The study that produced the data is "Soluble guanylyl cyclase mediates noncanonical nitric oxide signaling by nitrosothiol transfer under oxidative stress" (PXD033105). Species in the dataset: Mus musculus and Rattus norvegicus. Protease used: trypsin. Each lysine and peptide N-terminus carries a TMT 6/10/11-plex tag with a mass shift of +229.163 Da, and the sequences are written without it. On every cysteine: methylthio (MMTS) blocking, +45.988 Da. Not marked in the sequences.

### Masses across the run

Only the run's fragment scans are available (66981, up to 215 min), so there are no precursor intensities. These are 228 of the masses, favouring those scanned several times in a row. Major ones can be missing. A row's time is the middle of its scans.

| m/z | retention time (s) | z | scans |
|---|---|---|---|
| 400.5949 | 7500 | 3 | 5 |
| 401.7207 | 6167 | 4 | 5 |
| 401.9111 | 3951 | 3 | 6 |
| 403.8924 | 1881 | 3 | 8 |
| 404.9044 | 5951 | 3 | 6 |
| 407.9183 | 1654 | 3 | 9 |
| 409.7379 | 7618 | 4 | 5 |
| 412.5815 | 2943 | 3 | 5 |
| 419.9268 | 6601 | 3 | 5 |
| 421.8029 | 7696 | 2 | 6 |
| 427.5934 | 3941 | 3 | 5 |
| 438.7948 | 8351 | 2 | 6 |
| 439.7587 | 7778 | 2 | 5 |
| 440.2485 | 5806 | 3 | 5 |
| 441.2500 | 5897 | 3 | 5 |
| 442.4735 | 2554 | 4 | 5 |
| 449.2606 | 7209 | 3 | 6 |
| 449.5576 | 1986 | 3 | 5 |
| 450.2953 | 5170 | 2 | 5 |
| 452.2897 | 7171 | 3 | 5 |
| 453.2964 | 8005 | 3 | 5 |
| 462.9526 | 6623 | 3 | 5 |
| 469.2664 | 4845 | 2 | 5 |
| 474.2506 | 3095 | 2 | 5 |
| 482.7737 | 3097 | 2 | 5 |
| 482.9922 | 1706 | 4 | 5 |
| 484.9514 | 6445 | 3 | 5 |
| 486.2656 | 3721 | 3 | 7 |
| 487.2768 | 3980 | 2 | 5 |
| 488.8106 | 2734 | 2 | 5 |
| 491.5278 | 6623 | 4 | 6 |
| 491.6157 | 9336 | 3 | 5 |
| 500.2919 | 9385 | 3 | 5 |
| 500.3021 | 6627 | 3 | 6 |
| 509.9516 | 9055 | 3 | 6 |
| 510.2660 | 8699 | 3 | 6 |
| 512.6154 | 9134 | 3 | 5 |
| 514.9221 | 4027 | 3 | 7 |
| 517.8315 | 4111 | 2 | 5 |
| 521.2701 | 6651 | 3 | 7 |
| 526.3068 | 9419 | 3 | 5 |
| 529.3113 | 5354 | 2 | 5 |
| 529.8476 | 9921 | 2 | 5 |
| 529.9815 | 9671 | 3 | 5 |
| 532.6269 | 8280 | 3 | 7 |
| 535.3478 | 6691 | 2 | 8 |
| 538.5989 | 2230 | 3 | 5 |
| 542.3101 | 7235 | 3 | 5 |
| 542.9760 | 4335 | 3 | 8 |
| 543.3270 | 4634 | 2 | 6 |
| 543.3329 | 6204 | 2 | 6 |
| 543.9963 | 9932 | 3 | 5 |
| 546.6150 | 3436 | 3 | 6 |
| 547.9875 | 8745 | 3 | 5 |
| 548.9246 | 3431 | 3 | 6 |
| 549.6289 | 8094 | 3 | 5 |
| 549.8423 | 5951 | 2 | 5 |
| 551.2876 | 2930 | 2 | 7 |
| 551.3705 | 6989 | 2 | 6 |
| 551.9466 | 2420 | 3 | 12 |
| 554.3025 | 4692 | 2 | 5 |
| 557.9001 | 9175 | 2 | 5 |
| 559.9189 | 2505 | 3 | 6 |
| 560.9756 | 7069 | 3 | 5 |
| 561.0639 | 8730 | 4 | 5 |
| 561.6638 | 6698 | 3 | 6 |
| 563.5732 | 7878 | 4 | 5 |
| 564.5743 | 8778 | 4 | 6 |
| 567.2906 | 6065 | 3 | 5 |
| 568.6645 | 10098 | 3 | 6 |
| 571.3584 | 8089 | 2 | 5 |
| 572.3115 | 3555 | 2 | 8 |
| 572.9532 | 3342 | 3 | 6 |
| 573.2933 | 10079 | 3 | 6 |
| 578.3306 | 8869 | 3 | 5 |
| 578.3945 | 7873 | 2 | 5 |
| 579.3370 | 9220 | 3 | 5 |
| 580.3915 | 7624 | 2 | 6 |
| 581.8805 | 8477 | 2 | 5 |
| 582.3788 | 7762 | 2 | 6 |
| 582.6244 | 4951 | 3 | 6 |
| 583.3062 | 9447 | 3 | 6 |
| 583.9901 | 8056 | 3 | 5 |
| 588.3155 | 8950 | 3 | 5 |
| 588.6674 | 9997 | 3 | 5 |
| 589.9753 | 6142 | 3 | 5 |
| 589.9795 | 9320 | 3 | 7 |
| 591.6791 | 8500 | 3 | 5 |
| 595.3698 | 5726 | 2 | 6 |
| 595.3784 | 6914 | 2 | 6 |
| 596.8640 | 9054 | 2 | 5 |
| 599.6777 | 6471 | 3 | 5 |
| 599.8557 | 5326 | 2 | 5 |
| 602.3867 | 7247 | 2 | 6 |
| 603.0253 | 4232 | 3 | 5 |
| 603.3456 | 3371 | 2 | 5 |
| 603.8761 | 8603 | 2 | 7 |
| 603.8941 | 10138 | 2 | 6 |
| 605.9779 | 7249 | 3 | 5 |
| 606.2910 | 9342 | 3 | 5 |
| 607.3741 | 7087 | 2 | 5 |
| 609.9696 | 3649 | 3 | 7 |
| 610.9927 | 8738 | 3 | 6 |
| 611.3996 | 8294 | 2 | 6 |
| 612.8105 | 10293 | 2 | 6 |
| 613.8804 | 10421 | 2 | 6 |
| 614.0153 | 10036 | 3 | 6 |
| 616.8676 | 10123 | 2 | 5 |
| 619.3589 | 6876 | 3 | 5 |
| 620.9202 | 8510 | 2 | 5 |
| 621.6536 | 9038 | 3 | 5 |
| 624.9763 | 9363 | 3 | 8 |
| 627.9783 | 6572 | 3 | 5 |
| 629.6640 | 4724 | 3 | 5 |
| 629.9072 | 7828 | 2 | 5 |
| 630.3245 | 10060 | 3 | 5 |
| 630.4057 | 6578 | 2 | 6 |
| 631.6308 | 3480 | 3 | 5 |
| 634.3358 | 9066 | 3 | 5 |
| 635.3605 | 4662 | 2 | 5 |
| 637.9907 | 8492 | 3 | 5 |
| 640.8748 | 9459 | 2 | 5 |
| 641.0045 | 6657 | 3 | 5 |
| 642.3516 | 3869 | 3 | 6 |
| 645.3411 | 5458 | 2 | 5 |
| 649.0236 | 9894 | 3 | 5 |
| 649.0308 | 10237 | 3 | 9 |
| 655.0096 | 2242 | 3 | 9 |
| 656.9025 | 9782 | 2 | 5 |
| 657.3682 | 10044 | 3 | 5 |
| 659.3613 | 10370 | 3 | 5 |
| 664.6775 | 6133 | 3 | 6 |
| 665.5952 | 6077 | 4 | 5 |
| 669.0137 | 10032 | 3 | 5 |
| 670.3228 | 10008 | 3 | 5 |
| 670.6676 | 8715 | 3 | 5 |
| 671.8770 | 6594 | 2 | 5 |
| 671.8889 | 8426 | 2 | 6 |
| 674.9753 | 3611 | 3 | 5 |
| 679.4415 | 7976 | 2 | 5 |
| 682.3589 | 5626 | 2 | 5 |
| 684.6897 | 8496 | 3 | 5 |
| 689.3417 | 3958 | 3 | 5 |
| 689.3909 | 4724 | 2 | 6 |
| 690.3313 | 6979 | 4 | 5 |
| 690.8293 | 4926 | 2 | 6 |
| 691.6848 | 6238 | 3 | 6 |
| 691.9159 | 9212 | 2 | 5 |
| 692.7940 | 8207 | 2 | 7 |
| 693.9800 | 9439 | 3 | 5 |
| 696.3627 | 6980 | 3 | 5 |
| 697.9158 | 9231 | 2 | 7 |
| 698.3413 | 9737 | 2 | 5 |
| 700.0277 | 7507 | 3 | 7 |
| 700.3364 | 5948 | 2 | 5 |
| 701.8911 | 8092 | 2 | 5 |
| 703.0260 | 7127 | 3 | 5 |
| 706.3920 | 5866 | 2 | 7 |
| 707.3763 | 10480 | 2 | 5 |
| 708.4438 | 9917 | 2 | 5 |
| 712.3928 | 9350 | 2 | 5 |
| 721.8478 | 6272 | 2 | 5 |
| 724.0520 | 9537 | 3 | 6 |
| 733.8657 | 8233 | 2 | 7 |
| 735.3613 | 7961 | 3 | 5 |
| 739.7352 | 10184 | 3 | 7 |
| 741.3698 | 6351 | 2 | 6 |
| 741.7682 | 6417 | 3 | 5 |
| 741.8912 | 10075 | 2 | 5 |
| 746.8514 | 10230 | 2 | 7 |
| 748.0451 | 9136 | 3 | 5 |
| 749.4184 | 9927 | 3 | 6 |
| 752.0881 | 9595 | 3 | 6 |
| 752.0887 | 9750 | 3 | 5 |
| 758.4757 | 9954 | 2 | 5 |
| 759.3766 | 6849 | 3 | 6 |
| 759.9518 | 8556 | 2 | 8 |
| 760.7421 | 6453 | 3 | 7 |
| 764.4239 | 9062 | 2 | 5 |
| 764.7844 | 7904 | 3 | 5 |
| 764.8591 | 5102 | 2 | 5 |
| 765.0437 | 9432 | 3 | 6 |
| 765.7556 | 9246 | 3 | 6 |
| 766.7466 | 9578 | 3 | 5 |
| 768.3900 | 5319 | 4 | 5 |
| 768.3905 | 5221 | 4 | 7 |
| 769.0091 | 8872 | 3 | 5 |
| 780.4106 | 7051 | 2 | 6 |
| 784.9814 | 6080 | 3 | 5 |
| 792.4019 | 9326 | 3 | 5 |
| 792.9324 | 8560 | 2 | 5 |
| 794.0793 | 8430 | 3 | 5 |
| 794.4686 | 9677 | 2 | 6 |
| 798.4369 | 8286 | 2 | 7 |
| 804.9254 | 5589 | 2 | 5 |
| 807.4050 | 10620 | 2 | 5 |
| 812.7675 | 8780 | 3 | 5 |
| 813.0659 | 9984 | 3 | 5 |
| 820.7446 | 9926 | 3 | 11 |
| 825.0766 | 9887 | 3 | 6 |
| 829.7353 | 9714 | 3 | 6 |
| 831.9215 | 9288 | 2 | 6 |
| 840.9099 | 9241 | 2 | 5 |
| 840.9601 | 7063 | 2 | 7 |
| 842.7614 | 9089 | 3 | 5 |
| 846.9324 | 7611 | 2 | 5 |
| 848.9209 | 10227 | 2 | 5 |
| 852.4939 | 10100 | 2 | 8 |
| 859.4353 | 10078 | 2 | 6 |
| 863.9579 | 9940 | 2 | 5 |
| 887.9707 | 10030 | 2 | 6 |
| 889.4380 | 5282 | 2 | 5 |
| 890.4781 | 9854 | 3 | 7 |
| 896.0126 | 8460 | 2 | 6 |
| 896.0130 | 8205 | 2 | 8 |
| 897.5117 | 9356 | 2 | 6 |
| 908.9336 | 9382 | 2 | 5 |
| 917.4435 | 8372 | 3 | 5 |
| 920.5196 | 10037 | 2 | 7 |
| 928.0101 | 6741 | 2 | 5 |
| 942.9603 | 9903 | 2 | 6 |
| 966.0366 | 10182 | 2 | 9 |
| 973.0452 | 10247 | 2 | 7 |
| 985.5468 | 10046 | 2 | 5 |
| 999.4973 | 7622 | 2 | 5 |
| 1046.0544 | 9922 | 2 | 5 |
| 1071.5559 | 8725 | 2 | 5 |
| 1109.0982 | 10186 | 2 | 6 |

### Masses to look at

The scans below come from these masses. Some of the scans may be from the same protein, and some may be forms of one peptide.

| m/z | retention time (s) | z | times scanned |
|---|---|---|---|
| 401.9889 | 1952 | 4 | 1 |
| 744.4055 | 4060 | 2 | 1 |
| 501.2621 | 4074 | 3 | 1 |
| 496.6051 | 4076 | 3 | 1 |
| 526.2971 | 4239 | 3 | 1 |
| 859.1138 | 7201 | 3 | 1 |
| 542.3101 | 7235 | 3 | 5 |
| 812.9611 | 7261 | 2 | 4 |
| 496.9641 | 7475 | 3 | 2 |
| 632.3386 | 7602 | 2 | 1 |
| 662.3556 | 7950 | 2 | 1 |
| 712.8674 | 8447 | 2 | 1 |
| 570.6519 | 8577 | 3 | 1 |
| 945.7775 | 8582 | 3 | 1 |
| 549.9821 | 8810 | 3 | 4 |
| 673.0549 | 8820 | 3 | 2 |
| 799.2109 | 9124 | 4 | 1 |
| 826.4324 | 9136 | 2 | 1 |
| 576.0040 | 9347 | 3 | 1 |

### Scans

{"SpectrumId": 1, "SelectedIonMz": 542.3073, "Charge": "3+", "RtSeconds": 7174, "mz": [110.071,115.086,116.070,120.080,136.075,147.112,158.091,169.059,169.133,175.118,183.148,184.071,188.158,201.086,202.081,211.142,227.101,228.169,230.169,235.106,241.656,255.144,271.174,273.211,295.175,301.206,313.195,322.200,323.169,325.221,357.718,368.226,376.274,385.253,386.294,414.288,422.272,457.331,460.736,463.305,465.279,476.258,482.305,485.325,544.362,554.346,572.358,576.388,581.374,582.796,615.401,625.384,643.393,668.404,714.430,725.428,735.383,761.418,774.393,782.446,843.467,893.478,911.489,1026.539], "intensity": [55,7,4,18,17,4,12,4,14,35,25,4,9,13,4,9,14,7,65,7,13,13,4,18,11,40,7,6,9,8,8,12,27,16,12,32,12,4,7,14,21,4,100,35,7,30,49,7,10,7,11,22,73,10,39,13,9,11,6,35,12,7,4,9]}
Matched peaks:
mz,ion
175.118,y(1)
385.253,y(3)
482.305,y(4)
241.656,y(4)(2+)
581.374,y(5)
668.404,y(6)
725.428,y(7)
782.446,y(8)
911.489,y(9)
301.206,b(1)
414.288,b(2)
485.325,b(3)
572.358,b(4)
643.393,b(5)
714.430,b(6)
843.467,b(7)
158.091,y(1)-17
271.174,y(2)-17
368.226,y(3)-17
465.279,y(4)-17
893.478,y(9)-18
554.346,b(4)-18
625.384,b(5)-18
1026.539,b(10)-18
273.211,a(1)
386.294,a(2)
457.331,a(3)
544.362,a(4)
615.401,a(5)
183.148,internal PI-28
184.071,internal GGS-18
201.086,internal AE
202.081,internal GGS
211.142,internal PI
230.169,whole tag
Best candidate: AIASAAEGGSVPPIR
P(correct): 99%
Alternative assignments: none in contention

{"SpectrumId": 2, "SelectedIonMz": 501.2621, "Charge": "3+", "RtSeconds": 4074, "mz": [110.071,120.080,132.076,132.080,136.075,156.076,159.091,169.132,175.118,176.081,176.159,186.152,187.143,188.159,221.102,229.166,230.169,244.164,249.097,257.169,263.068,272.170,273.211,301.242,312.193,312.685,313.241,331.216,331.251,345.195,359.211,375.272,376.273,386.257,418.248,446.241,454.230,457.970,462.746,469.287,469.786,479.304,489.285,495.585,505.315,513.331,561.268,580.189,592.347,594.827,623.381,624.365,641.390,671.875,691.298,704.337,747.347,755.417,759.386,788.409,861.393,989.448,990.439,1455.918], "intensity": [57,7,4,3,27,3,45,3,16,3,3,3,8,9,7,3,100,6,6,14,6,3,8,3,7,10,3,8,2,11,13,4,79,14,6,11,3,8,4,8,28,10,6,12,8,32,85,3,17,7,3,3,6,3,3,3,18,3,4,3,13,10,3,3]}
Matched peaks:
mz,ion
376.273,y(1)
513.331,y(2)
257.169,y(2)(2+)
641.390,y(3)
359.211,b(1)
446.241,b(2)
561.268,b(3)
747.347,b(4)
861.393,b(5)
989.448,b(6)
623.381,y(3)-18
624.365,y(3)-17
312.685,y(3)-17(2+)
462.746,y(5)-17(2+)
331.216,a(1)
418.248,a(2)
495.585,prec-17(3+)
110.071,H immonium
159.091,W immonium
230.169,whole tag
Best candidate: ESDWNQHK
P(correct): 99%
Alternative assignments: none in contention

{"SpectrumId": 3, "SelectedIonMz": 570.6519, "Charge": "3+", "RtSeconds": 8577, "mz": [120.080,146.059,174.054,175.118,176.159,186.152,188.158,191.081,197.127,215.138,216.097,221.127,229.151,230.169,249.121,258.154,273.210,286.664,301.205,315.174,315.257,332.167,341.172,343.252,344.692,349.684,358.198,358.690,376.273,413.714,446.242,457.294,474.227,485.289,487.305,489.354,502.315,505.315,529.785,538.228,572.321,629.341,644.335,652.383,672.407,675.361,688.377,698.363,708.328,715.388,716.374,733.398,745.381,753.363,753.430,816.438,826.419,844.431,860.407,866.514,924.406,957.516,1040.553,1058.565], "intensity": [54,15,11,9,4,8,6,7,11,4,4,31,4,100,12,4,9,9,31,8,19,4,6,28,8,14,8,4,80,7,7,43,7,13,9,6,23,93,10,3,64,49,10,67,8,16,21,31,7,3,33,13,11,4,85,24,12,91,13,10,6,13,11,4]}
Matched peaks:
mz,ion
376.273,y(1)
505.315,y(2)
652.383,y(3)
753.430,y(4)
866.514,y(5)
343.252,b(1)
457.294,b(2)
572.321,b(3)
629.341,b(4)
716.374,b(5)
844.431,b(6)
957.516,b(7)
1058.565,b(8)
487.305,y(2)-18
698.363,b(5)-18
826.419,b(6)-18
1040.553,b(8)-18
315.257,a(1)
688.377,a(5)
816.438,a(6)
197.127,internal IT-18
215.138,internal IT
216.097,internal SQ
221.127,internal TF-28
249.121,internal TF
120.080,F immonium
230.169,whole tag
Best candidate: LNDGSQITFEK
P(correct): 99%
Alternative assignments: none in contention

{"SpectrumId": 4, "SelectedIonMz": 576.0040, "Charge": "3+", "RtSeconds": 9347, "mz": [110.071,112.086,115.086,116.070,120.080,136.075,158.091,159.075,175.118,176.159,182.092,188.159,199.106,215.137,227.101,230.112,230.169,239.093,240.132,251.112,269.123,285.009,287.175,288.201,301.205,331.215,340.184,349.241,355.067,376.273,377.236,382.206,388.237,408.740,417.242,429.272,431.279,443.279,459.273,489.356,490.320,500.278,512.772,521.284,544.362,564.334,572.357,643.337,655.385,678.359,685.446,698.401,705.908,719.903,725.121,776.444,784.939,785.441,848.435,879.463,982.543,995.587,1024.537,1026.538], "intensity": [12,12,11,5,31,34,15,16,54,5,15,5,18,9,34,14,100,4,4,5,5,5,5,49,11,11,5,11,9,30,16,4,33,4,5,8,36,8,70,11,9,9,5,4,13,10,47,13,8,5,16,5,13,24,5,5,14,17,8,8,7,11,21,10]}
Matched peaks:
mz,ion
175.118,y(1)
288.201,y(2)
417.242,y(3)
287.175,y(4)(2+)
521.284,y(8)(2+)
698.401,y(12)(2+)
331.215,b(1)
388.237,b(2)
459.273,b(3)
572.357,b(4)
685.446,b(5)
655.385,b(10)(2+)
719.903,b(11)(2+)
776.444,b(12)(2+)
158.091,y(1)-17
1024.537,y(8)-17
512.772,y(8)-17(2+)
431.279,a(3)
544.362,a(4)
199.106,internal PE-28
227.101,internal PE
340.184,internal IPE
112.086,R-17 immonium
230.169,whole tag
Best candidate: TGAIIPELEREIR
P(correct): 99%
Alternative assignments: none in contention

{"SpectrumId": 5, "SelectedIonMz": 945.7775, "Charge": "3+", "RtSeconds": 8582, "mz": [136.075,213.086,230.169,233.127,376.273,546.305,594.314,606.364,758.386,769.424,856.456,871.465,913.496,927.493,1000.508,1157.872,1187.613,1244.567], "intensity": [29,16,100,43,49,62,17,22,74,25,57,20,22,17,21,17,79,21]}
Matched peaks:
mz,ion
376.273,y(1)
606.364,y(3)
769.424,y(4)
856.456,y(5)
927.493,y(6)
1187.613,y(8)
594.314,y(8)(2+)
546.305,b(4)
758.386,b(6)
871.465,b(7)
1000.508,b(8)
1244.567,b(10)
213.086,internal PD
136.075,Y immonium
230.169,whole tag
Best candidate: SGATPDIEEDEM(+15.99)QPYASYTEK
P(correct): 99%
Alternative assignments: none in contention

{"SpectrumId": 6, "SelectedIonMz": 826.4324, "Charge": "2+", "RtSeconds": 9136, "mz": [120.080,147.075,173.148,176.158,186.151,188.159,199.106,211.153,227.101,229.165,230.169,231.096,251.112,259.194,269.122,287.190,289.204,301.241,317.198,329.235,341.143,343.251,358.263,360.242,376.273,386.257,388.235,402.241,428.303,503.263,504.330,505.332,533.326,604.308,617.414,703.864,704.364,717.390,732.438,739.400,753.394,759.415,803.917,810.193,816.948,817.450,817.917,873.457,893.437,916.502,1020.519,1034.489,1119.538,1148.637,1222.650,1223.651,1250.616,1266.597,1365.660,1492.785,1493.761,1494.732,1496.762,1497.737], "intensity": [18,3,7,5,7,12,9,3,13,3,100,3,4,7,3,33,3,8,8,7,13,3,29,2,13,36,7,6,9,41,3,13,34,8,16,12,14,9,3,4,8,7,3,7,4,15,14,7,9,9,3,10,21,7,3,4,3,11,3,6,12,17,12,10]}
Matched peaks:
mz,ion
147.075,y(1)
402.241,y(3)
893.437,y(7)
1119.538,y(9)
1266.597,y(10)
1365.660,y(11)
287.190,b(1)
386.257,b(2)
533.326,b(3)
759.415,b(5)
873.457,b(6)
1020.519,b(7)
1250.616,b(9)
703.864,b(10)(2+)
753.394,b(11)(2+)
259.194,a(1)
358.263,a(2)
505.332,a(3)
817.917,prec-17(2+)
341.143,internal PEN
120.080,F immonium
230.169,whole tag
704.364,b(10)(2+) isotope
Best candidate: GVFPENFTERVQ
P(correct): 99%
Alternative assignments: none in contention

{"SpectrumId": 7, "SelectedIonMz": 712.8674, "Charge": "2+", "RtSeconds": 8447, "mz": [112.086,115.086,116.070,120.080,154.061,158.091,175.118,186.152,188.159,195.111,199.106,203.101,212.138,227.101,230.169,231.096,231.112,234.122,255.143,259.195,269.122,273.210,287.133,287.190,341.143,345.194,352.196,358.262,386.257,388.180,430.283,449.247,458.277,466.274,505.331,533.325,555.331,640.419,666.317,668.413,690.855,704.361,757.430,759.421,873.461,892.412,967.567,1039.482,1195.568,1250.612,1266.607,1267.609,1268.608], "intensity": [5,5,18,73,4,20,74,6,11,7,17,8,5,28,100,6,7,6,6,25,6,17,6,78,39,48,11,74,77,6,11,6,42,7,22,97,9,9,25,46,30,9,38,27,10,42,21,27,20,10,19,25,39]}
Relative to scan 6, the neutral mass is about 227.13 Da lighter. The peaks in common include scan 6's b(1), b(2), b(3), b(5), b(6) and b(9). Moved by the same mass: scan 6's y(7) to 666.317 (y(5) here), y(9) to 892.412 (y(7) here), y(10) to 1039.482 (y(8) here).
Matched peaks:
mz,ion
175.118,y(1)
666.317,y(5)
892.412,y(7)
1039.482,y(8)
287.190,b(1)
386.257,b(2)
533.325,b(3)
759.421,b(5)
873.461,b(6)
1250.612,b(9)
158.091,y(1)-17
287.133,y(2)-17
388.180,y(3)-17
259.195,a(1)
358.262,a(2)
505.331,a(3)
704.361,prec-17(2+)
199.106,internal PE-28
203.101,internal TE-28
227.101,internal PE
231.096,internal TE
341.143,internal PEN
112.086,R-17 immonium
120.080,F immonium
230.169,whole tag
Best candidate: GVFPENFTER
P(correct): 99%
Alternative assignments: none in contention

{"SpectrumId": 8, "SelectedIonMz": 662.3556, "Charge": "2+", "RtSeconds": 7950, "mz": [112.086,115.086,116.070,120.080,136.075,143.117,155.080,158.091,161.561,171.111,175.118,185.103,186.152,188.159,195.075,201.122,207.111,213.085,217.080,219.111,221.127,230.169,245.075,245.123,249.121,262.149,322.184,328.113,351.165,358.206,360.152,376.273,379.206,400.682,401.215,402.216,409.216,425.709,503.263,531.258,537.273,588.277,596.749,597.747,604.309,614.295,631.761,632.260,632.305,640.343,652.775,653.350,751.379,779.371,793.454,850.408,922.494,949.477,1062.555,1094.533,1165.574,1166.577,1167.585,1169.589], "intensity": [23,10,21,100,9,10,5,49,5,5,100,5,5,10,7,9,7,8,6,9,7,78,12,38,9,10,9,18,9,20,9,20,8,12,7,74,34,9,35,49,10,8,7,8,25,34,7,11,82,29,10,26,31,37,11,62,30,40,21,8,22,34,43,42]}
Matched peaks:
mz,ion
175.118,y(1)
262.149,y(2)
793.454,y(7)
922.494,y(8)
402.216,b(2)
531.258,b(3)
632.305,b(4)
779.371,b(5)
850.408,b(6)
949.477,b(7)
1062.555,b(8)
158.091,y(1)-17
245.123,y(2)-17
358.206,y(3)-17
614.295,b(4)-18
503.263,a(3)
604.309,a(4)
751.379,a(5)
653.350,prec-18(2+)
143.117,internal AV-28
171.111,internal AV
201.122,internal LS
217.080,internal DE-28
219.111,internal FA
221.127,internal TF-28
245.075,internal DE
249.121,internal TF
112.086,R-17 immonium
120.080,F immonium
230.169,whole tag
Best candidate: GDETFAVLSR
P(correct): 99%
Alternative assignments: none in contention

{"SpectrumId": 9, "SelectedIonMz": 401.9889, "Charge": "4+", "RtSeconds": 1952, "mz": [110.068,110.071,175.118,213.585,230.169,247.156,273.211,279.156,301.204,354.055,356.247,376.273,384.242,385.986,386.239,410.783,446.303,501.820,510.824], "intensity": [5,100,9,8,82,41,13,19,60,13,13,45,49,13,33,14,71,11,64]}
Matched peaks:
mz,ion
376.273,y(1)
410.783,y(3)(2+)
446.303,y(4)(2+)
510.824,y(5)(2+)
301.204,b(1)
501.820,y(5)-18(2+)
384.242,b(2)-64
273.211,a(1)
385.986,prec-64(4+)
110.071,H immonium
230.169,whole tag
Best candidate: AM(+15.99)HEASKK
P(correct): 99%
Alternative assignments: none in contention

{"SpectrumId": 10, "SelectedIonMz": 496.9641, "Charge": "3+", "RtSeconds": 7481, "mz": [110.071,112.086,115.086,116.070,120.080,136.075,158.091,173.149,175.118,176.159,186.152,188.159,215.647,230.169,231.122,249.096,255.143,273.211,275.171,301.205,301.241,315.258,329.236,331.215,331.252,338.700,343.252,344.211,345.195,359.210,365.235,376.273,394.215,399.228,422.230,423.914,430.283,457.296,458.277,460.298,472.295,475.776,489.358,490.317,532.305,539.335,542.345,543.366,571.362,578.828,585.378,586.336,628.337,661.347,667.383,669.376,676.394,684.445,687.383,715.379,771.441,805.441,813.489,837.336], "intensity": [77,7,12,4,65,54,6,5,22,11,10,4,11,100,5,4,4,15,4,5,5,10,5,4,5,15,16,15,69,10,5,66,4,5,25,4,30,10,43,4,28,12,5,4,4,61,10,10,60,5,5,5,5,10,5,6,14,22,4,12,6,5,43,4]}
Matched peaks:
mz,ion
376.273,y(1)
539.335,y(2)
676.394,y(3)
338.700,y(3)(2+)
805.441,y(4)
345.195,b(1)
458.277,b(2)
571.362,b(3)
684.445,b(4)
813.489,b(5)
475.776,b(6)(2+)
394.215,y(4)-18(2+)
430.283,a(2)
543.366,a(3)
110.071,H immonium
136.075,Y immonium
230.169,whole tag
Best candidate: DILIEHYK
P(correct): 99%
Alternative assignments: none in contention

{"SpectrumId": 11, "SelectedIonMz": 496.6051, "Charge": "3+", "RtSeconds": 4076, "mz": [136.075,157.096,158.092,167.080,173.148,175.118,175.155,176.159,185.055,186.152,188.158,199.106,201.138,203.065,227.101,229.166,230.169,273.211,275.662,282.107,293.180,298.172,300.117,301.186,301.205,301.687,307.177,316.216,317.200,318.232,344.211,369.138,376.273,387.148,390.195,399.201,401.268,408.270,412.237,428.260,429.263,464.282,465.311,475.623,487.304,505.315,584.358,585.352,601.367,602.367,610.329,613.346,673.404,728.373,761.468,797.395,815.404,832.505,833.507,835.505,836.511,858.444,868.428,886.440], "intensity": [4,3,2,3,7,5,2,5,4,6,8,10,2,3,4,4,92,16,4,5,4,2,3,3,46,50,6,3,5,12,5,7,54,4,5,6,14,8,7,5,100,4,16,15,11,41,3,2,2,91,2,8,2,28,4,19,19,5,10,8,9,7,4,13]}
Matched peaks:
mz,ion
376.273,y(1)
505.315,y(2)
602.367,y(3)
301.687,y(3)(2+)
673.404,y(4)
301.205,b(1)
429.263,b(2)
613.346,b(4)
728.373,b(5)
815.404,b(6)
886.440,b(7)
487.304,y(2)-18
584.358,y(3)-18
412.237,b(2)-17
797.395,b(6)-18
868.428,b(7)-18
273.211,a(1)
401.268,a(2)
585.352,a(4)
858.444,a(7)
185.055,internal SD-18
199.106,internal PE-28
203.065,internal SD
227.101,internal PE
282.107,internal PSD-18
300.117,internal PSD
387.148,internal PSDS
230.169,whole tag
Best candidate: AQPSDSAPEK
P(correct): 99%
Alternative assignments: none in contention

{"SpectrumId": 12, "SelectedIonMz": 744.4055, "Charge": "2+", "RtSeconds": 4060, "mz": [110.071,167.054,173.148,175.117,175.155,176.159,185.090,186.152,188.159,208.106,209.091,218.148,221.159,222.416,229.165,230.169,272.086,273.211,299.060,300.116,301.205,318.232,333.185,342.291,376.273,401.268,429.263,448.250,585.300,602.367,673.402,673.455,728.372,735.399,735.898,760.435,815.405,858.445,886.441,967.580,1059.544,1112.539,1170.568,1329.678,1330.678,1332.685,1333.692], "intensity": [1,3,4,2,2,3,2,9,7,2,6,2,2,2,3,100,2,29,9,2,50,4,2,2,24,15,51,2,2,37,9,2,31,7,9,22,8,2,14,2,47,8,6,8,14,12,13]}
The same neutral mass as scan 11, at another charge and at about the same time. Shared peaks include that scan's b(1), b(2), b(5), b(6), b(7), y(1), y(3) and y(4).
Matched peaks:
mz,ion
376.273,y(1)
602.367,y(3)
673.402,y(4)
760.435,y(5)
1059.544,y(8)
301.205,b(1)
429.263,b(2)
728.372,b(5)
815.405,b(6)
886.441,b(7)
1112.539,b(9)
1170.568,y(9)-17
585.300,y(9)-18(2+)
273.211,a(1)
401.268,a(2)
858.445,a(7)
735.399,prec-18(2+)
185.090,internal PS
300.116,internal PSD
230.169,whole tag
735.898,prec-18(2+) isotope
Best candidate: AQPSDSAPEK
P(correct): 99%
Alternative assignments: none in contention

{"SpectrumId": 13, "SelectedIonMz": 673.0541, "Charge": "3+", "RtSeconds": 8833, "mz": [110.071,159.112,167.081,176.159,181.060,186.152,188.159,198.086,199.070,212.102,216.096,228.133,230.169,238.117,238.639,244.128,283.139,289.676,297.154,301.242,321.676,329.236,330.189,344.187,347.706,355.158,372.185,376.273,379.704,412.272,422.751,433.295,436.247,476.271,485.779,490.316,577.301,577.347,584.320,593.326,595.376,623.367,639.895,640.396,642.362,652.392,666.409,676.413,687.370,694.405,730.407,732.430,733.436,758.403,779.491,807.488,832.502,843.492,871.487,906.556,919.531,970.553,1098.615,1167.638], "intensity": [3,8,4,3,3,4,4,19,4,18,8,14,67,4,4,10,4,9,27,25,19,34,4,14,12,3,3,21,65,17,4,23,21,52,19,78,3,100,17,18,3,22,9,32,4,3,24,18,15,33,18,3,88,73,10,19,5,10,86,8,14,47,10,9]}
Matched peaks:
mz,ion
376.273,y(1)
433.295,y(2)
490.316,y(3)
577.347,y(4)
676.413,y(5)
733.436,y(6)
832.502,y(7)
919.531,y(8)
329.236,b(1)
476.271,b(2)
687.370,b(4)
758.403,b(5)
871.487,b(6)
970.553,b(7)
1098.615,b(8)
412.272,b(2)-64
623.367,b(4)-64
694.405,b(5)-64
807.488,b(6)-64
906.556,b(7)-64
1167.638,b(9)-18
301.242,a(1)
730.407,a(5)
843.492,a(6)
198.086,internal QS-18
212.102,internal PN
216.096,internal QS
228.133,internal VQ
244.128,internal SVG
283.139,internal PNA
372.185,internal QSVG
230.169,whole tag
Best candidate: VM(+15.99)PNAIVQSVGVSGGK
P(correct): 99%
Alternative assignments: none in contention

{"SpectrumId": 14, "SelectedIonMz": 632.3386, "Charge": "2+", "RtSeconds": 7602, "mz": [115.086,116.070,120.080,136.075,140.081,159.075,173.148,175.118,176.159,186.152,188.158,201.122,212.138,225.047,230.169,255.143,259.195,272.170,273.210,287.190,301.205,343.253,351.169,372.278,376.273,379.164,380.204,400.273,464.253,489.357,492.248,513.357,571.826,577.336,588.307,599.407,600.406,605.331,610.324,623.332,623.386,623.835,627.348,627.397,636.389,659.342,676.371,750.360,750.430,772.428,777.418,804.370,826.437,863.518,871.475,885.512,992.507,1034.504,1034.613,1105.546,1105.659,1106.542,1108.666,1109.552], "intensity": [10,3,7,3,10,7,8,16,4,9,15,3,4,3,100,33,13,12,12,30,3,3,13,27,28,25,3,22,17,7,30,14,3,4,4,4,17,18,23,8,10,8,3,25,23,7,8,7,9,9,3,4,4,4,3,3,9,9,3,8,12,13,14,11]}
Matched peaks:
mz,ion
175.118,y(1)
272.170,y(2)
588.307,y(6)
659.342,y(7)
772.428,y(8)
885.512,y(9)
379.164,b(1)
492.248,b(2)
605.331,b(3)
676.371,b(4)
777.418,b(5)
992.507,b(8)
255.143,y(2)-17
351.169,a(1)
464.253,a(2)
577.336,a(3)
623.332,prec-18(2+)
230.169,whole tag
623.835,prec-18(2+) isotope
Best candidate: CLIATGGTPR
P(correct): 99%
Alternative assignments: none in contention

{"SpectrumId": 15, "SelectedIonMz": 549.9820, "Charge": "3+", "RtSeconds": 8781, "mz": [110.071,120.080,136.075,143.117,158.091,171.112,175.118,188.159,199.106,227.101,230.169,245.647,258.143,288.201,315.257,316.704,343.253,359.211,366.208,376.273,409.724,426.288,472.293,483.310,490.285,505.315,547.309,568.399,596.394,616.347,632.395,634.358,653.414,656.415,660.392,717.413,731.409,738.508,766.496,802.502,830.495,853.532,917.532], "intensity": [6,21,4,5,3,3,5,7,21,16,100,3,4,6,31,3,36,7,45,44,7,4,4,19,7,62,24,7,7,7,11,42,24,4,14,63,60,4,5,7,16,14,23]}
Matched peaks:
mz,ion
376.273,y(1)
505.315,y(2)
634.358,y(3)
731.409,y(4)
366.208,y(4)(2+)
409.724,y(5)(2+)
343.253,b(1)
490.285,b(2)
547.309,b(3)
660.392,b(4)
717.413,b(5)
830.495,b(6)
917.532,b(7)
616.347,y(3)-18
426.288,b(2)-64
483.310,b(3)-64
596.394,b(4)-64
653.414,b(5)-64
766.496,b(6)-64
853.532,b(7)-64
315.257,a(1)
632.395,a(4)
802.502,a(6)
143.117,internal GL-28
171.112,internal GL
199.106,internal PE-28
227.101,internal PE
258.143,internal GLS
230.169,whole tag
Best candidate: IM(+15.99)GLGLSPEEK
P(correct): 99%
Alternative assignments: none in contention

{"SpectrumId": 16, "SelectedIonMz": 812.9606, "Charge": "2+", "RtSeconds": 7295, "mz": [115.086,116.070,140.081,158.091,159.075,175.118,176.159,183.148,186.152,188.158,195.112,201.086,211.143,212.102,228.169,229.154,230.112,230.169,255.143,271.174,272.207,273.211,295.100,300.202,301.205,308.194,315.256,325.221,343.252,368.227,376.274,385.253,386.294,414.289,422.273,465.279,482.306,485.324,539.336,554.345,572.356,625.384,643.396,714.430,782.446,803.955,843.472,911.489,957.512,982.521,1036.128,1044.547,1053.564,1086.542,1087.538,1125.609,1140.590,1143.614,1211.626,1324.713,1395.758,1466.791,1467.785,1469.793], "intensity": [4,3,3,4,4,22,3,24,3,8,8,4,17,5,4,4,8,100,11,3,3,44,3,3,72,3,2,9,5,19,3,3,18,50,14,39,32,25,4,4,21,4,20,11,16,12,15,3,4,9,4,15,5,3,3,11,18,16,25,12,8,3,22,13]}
Same neutral mass as scan 1, in a different charge state, but 2 min later. The peaks in common include that scan's b(5), b(6), b(7), y(1), y(3), y(4), y(8) and y(9).
Matched peaks:
mz,ion
175.118,y(1)
385.253,y(3)
482.306,y(4)
782.446,y(8)
911.489,y(9)
982.521,y(10)
1053.564,y(11)
1140.590,y(12)
1211.626,y(13)
1324.713,y(14)
301.205,b(1)
414.289,b(2)
485.324,b(3)
572.356,b(4)
643.396,b(5)
714.430,b(6)
843.472,b(7)
957.512,b(9)
1044.547,b(10)
1143.614,b(11)
158.091,y(1)-17
271.174,y(2)-17
368.227,y(3)-17
465.279,y(4)-17
554.345,b(4)-18
625.384,b(5)-18
1125.609,b(11)-18
273.211,a(1)
386.294,a(2)
803.955,prec-18(2+)
159.075,internal AS
183.148,internal PI-28
195.112,internal PP
201.086,internal AE
211.143,internal PI
212.102,internal ASA-18
230.112,internal ASA
308.194,internal PPI
230.169,whole tag
Best candidate: AIASAAEGGSVPPIR
P(correct): 99%
Alternative assignments: none in contention

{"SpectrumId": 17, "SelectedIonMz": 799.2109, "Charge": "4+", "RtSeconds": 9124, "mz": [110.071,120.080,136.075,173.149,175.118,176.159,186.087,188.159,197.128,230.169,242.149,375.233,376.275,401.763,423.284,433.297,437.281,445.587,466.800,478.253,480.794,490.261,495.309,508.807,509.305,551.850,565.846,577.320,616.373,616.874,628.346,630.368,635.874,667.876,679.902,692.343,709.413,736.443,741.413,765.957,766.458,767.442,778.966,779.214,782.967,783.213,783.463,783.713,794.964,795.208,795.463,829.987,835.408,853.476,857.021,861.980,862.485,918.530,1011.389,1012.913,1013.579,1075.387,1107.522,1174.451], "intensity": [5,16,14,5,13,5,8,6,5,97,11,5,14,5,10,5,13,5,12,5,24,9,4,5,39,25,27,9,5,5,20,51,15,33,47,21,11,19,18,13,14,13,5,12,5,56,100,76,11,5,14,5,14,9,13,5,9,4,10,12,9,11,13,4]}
Matched peaks:
mz,ion
376.275,y(1)
433.297,y(2)
667.876,y(8)(2+)
445.587,y(8)(3+)
741.413,y(9)(2+)
861.980,y(11)(2+)
918.530,y(12)(2+)
401.763,b(3)(2+)
437.281,b(4)(2+)
480.794,b(5)(2+)
509.305,b(6)(2+)
565.846,b(7)(2+)
630.368,b(8)(2+)
679.902,b(9)(2+)
736.443,b(10)(2+)
857.021,b(12)(2+)
635.874,y(8)-64(2+)
709.413,y(9)-64(2+)
829.987,y(11)-64(2+)
853.476,y(11)-17(2+)
783.213,prec-64(4+)
794.964,prec-17(4+)
120.080,F immonium
230.169,whole tag
783.463,prec-64(4+) isotope
783.713,prec-64(4+) 2nd isotope
795.208,prec-17(4+) isotope
795.463,prec-17(4+) 2nd isotope
862.485,y(11)(2+) isotope
Best candidate: KSQASGIEVIQLFPEKGNM(+15.99)GK
P(correct): 99%
Alternative assignments: none in contention

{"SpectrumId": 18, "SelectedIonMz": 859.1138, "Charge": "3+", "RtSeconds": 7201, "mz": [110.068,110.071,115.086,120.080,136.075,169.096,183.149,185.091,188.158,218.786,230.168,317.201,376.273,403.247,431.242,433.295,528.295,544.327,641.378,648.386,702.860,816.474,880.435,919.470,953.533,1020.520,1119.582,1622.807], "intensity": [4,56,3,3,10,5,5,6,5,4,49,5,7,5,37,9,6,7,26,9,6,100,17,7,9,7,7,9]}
Matched peaks:
mz,ion
376.273,y(1)
433.295,y(2)
648.386,y(4)
816.474,y(6)
953.533,y(7)
317.201,b(1)
431.242,b(2)
528.295,b(3)
641.378,b(4)
919.470,b(6)
1020.520,b(7)
1119.582,b(8)
1622.807,b(13)
880.435,b(14)(2+)
544.327,y(3)-17
403.247,a(2)
169.096,internal PA
110.071,H immonium
136.075,Y immonium
230.168,whole tag
Best candidate: SNPLYDTVTTTEAHPASQGK
P(correct): 99%
Alternative assignments: none in contention

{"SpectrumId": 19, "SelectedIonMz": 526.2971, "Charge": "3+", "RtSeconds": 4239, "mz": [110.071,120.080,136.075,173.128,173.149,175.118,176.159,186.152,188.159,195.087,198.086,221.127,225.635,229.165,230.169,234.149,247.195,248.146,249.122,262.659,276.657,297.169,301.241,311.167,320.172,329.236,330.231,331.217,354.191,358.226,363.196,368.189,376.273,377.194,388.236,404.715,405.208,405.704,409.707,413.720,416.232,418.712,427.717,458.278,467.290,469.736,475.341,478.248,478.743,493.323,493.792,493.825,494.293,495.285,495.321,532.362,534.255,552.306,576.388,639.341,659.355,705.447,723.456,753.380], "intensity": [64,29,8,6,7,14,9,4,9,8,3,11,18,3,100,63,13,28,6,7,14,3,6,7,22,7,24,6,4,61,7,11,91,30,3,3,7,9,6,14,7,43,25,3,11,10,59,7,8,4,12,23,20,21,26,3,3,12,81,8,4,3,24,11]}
Matched peaks:
mz,ion
376.273,y(1)
475.341,y(2)
576.388,y(3)
723.456,y(4)
358.226,b(1)
495.285,b(2)
248.146,b(2)(2+)
552.306,b(3)
276.657,b(3)(2+)
639.341,b(4)
320.172,b(4)(2+)
753.380,b(5)
377.194,b(5)(2+)
427.717,b(6)(2+)
705.447,y(4)-18
311.167,b(4)-18(2+)
368.189,b(5)-18(2+)
418.712,b(6)-18(2+)
330.231,a(1)
467.290,a(2)
195.087,internal HG
221.127,internal TF-28
249.122,internal TF
110.071,H immonium
120.080,F immonium
230.169,whole tag
Best candidate: QHGSNTFTVK
P(correct): 99%
Alternative assignments: none in contention

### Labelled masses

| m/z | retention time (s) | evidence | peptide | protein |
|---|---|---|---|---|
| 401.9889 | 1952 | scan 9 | AM(+15.99)HEASKK | Bin1 |
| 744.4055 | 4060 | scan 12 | AQPSDSAPEK | Bin1 |
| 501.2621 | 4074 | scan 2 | ESDWNQHK | Bin1 |
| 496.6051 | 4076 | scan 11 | AQPSDSAPEK | Bin1 |
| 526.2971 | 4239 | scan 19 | QHGSNTFTVK | Bin1 |
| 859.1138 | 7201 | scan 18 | SNPLYDTVTTTEAHPASQGK | Cd200r1 |
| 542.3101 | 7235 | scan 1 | AIASAAEGGSVPPIR | Aifm1 |
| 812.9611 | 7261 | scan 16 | AIASAAEGGSVPPIR | Aifm1 |
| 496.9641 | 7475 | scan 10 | DILIEHYK | Nt5dc2 |
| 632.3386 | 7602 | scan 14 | CLIATGGTPR | Aifm1 |
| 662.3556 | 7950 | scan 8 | GDETFAVLSR | Nt5dc2 |
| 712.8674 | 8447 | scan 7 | GVFPENFTER | Bin1 |
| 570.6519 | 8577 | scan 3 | LNDGSQITFEK | Aifm1 |
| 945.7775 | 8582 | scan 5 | SGATPDIEEDEM(+15.99)QPYASYTEK | Cd200r1 |
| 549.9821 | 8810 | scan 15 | IM(+15.99)GLGLSPEEK | Aifm1 |
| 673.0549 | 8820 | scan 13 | VM(+15.99)PNAIVQSVGVSGGK | Aifm1 |
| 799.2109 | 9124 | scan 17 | KSQASGIEVIQLFPEKGNM(+15.99)GK | Aifm1 |
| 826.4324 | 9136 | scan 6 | GVFPENFTERVQ | Bin1 |
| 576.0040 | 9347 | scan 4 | TGAIIPELEREIR | Nt5dc2 |

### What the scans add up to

- Scans 1, 3, 13, 14, 15, 16 and 17: 6 peptides of Apoptosis-inducing factor 1, mitochondrial (Aifm1, Q9JM53, Rattus norvegicus). These scans cover residues 98-108, 112-126, 244-264, 321-341 and 362-377 of its 612 residues.
- Scans 2, 6, 7, 9, 11, 12 and 19: 6 peptides of Myc box-dependent-interacting protein 1 (Bin1, O08839, Rattus norvegicus). These scans cover residues 74-81, 273-292, 563-570 and 577-588 of its 588 residues.
- Scans 4, 8 and 10: 3 peptides of 5'-nucleotidase domain-containing protein 2 (Nt5dc2, Q6Q0N3, Rattus norvegicus). These scans cover residues 128-135, 280-289 and 408-420 of its 553 residues.
- Scans 5 and 18: 2 peptides of Cell surface glycoprotein CD200 receptor 1 (Cd200r1, Q9ES58, Rattus norvegicus). These scans cover residues 273-313 of its 327 residues.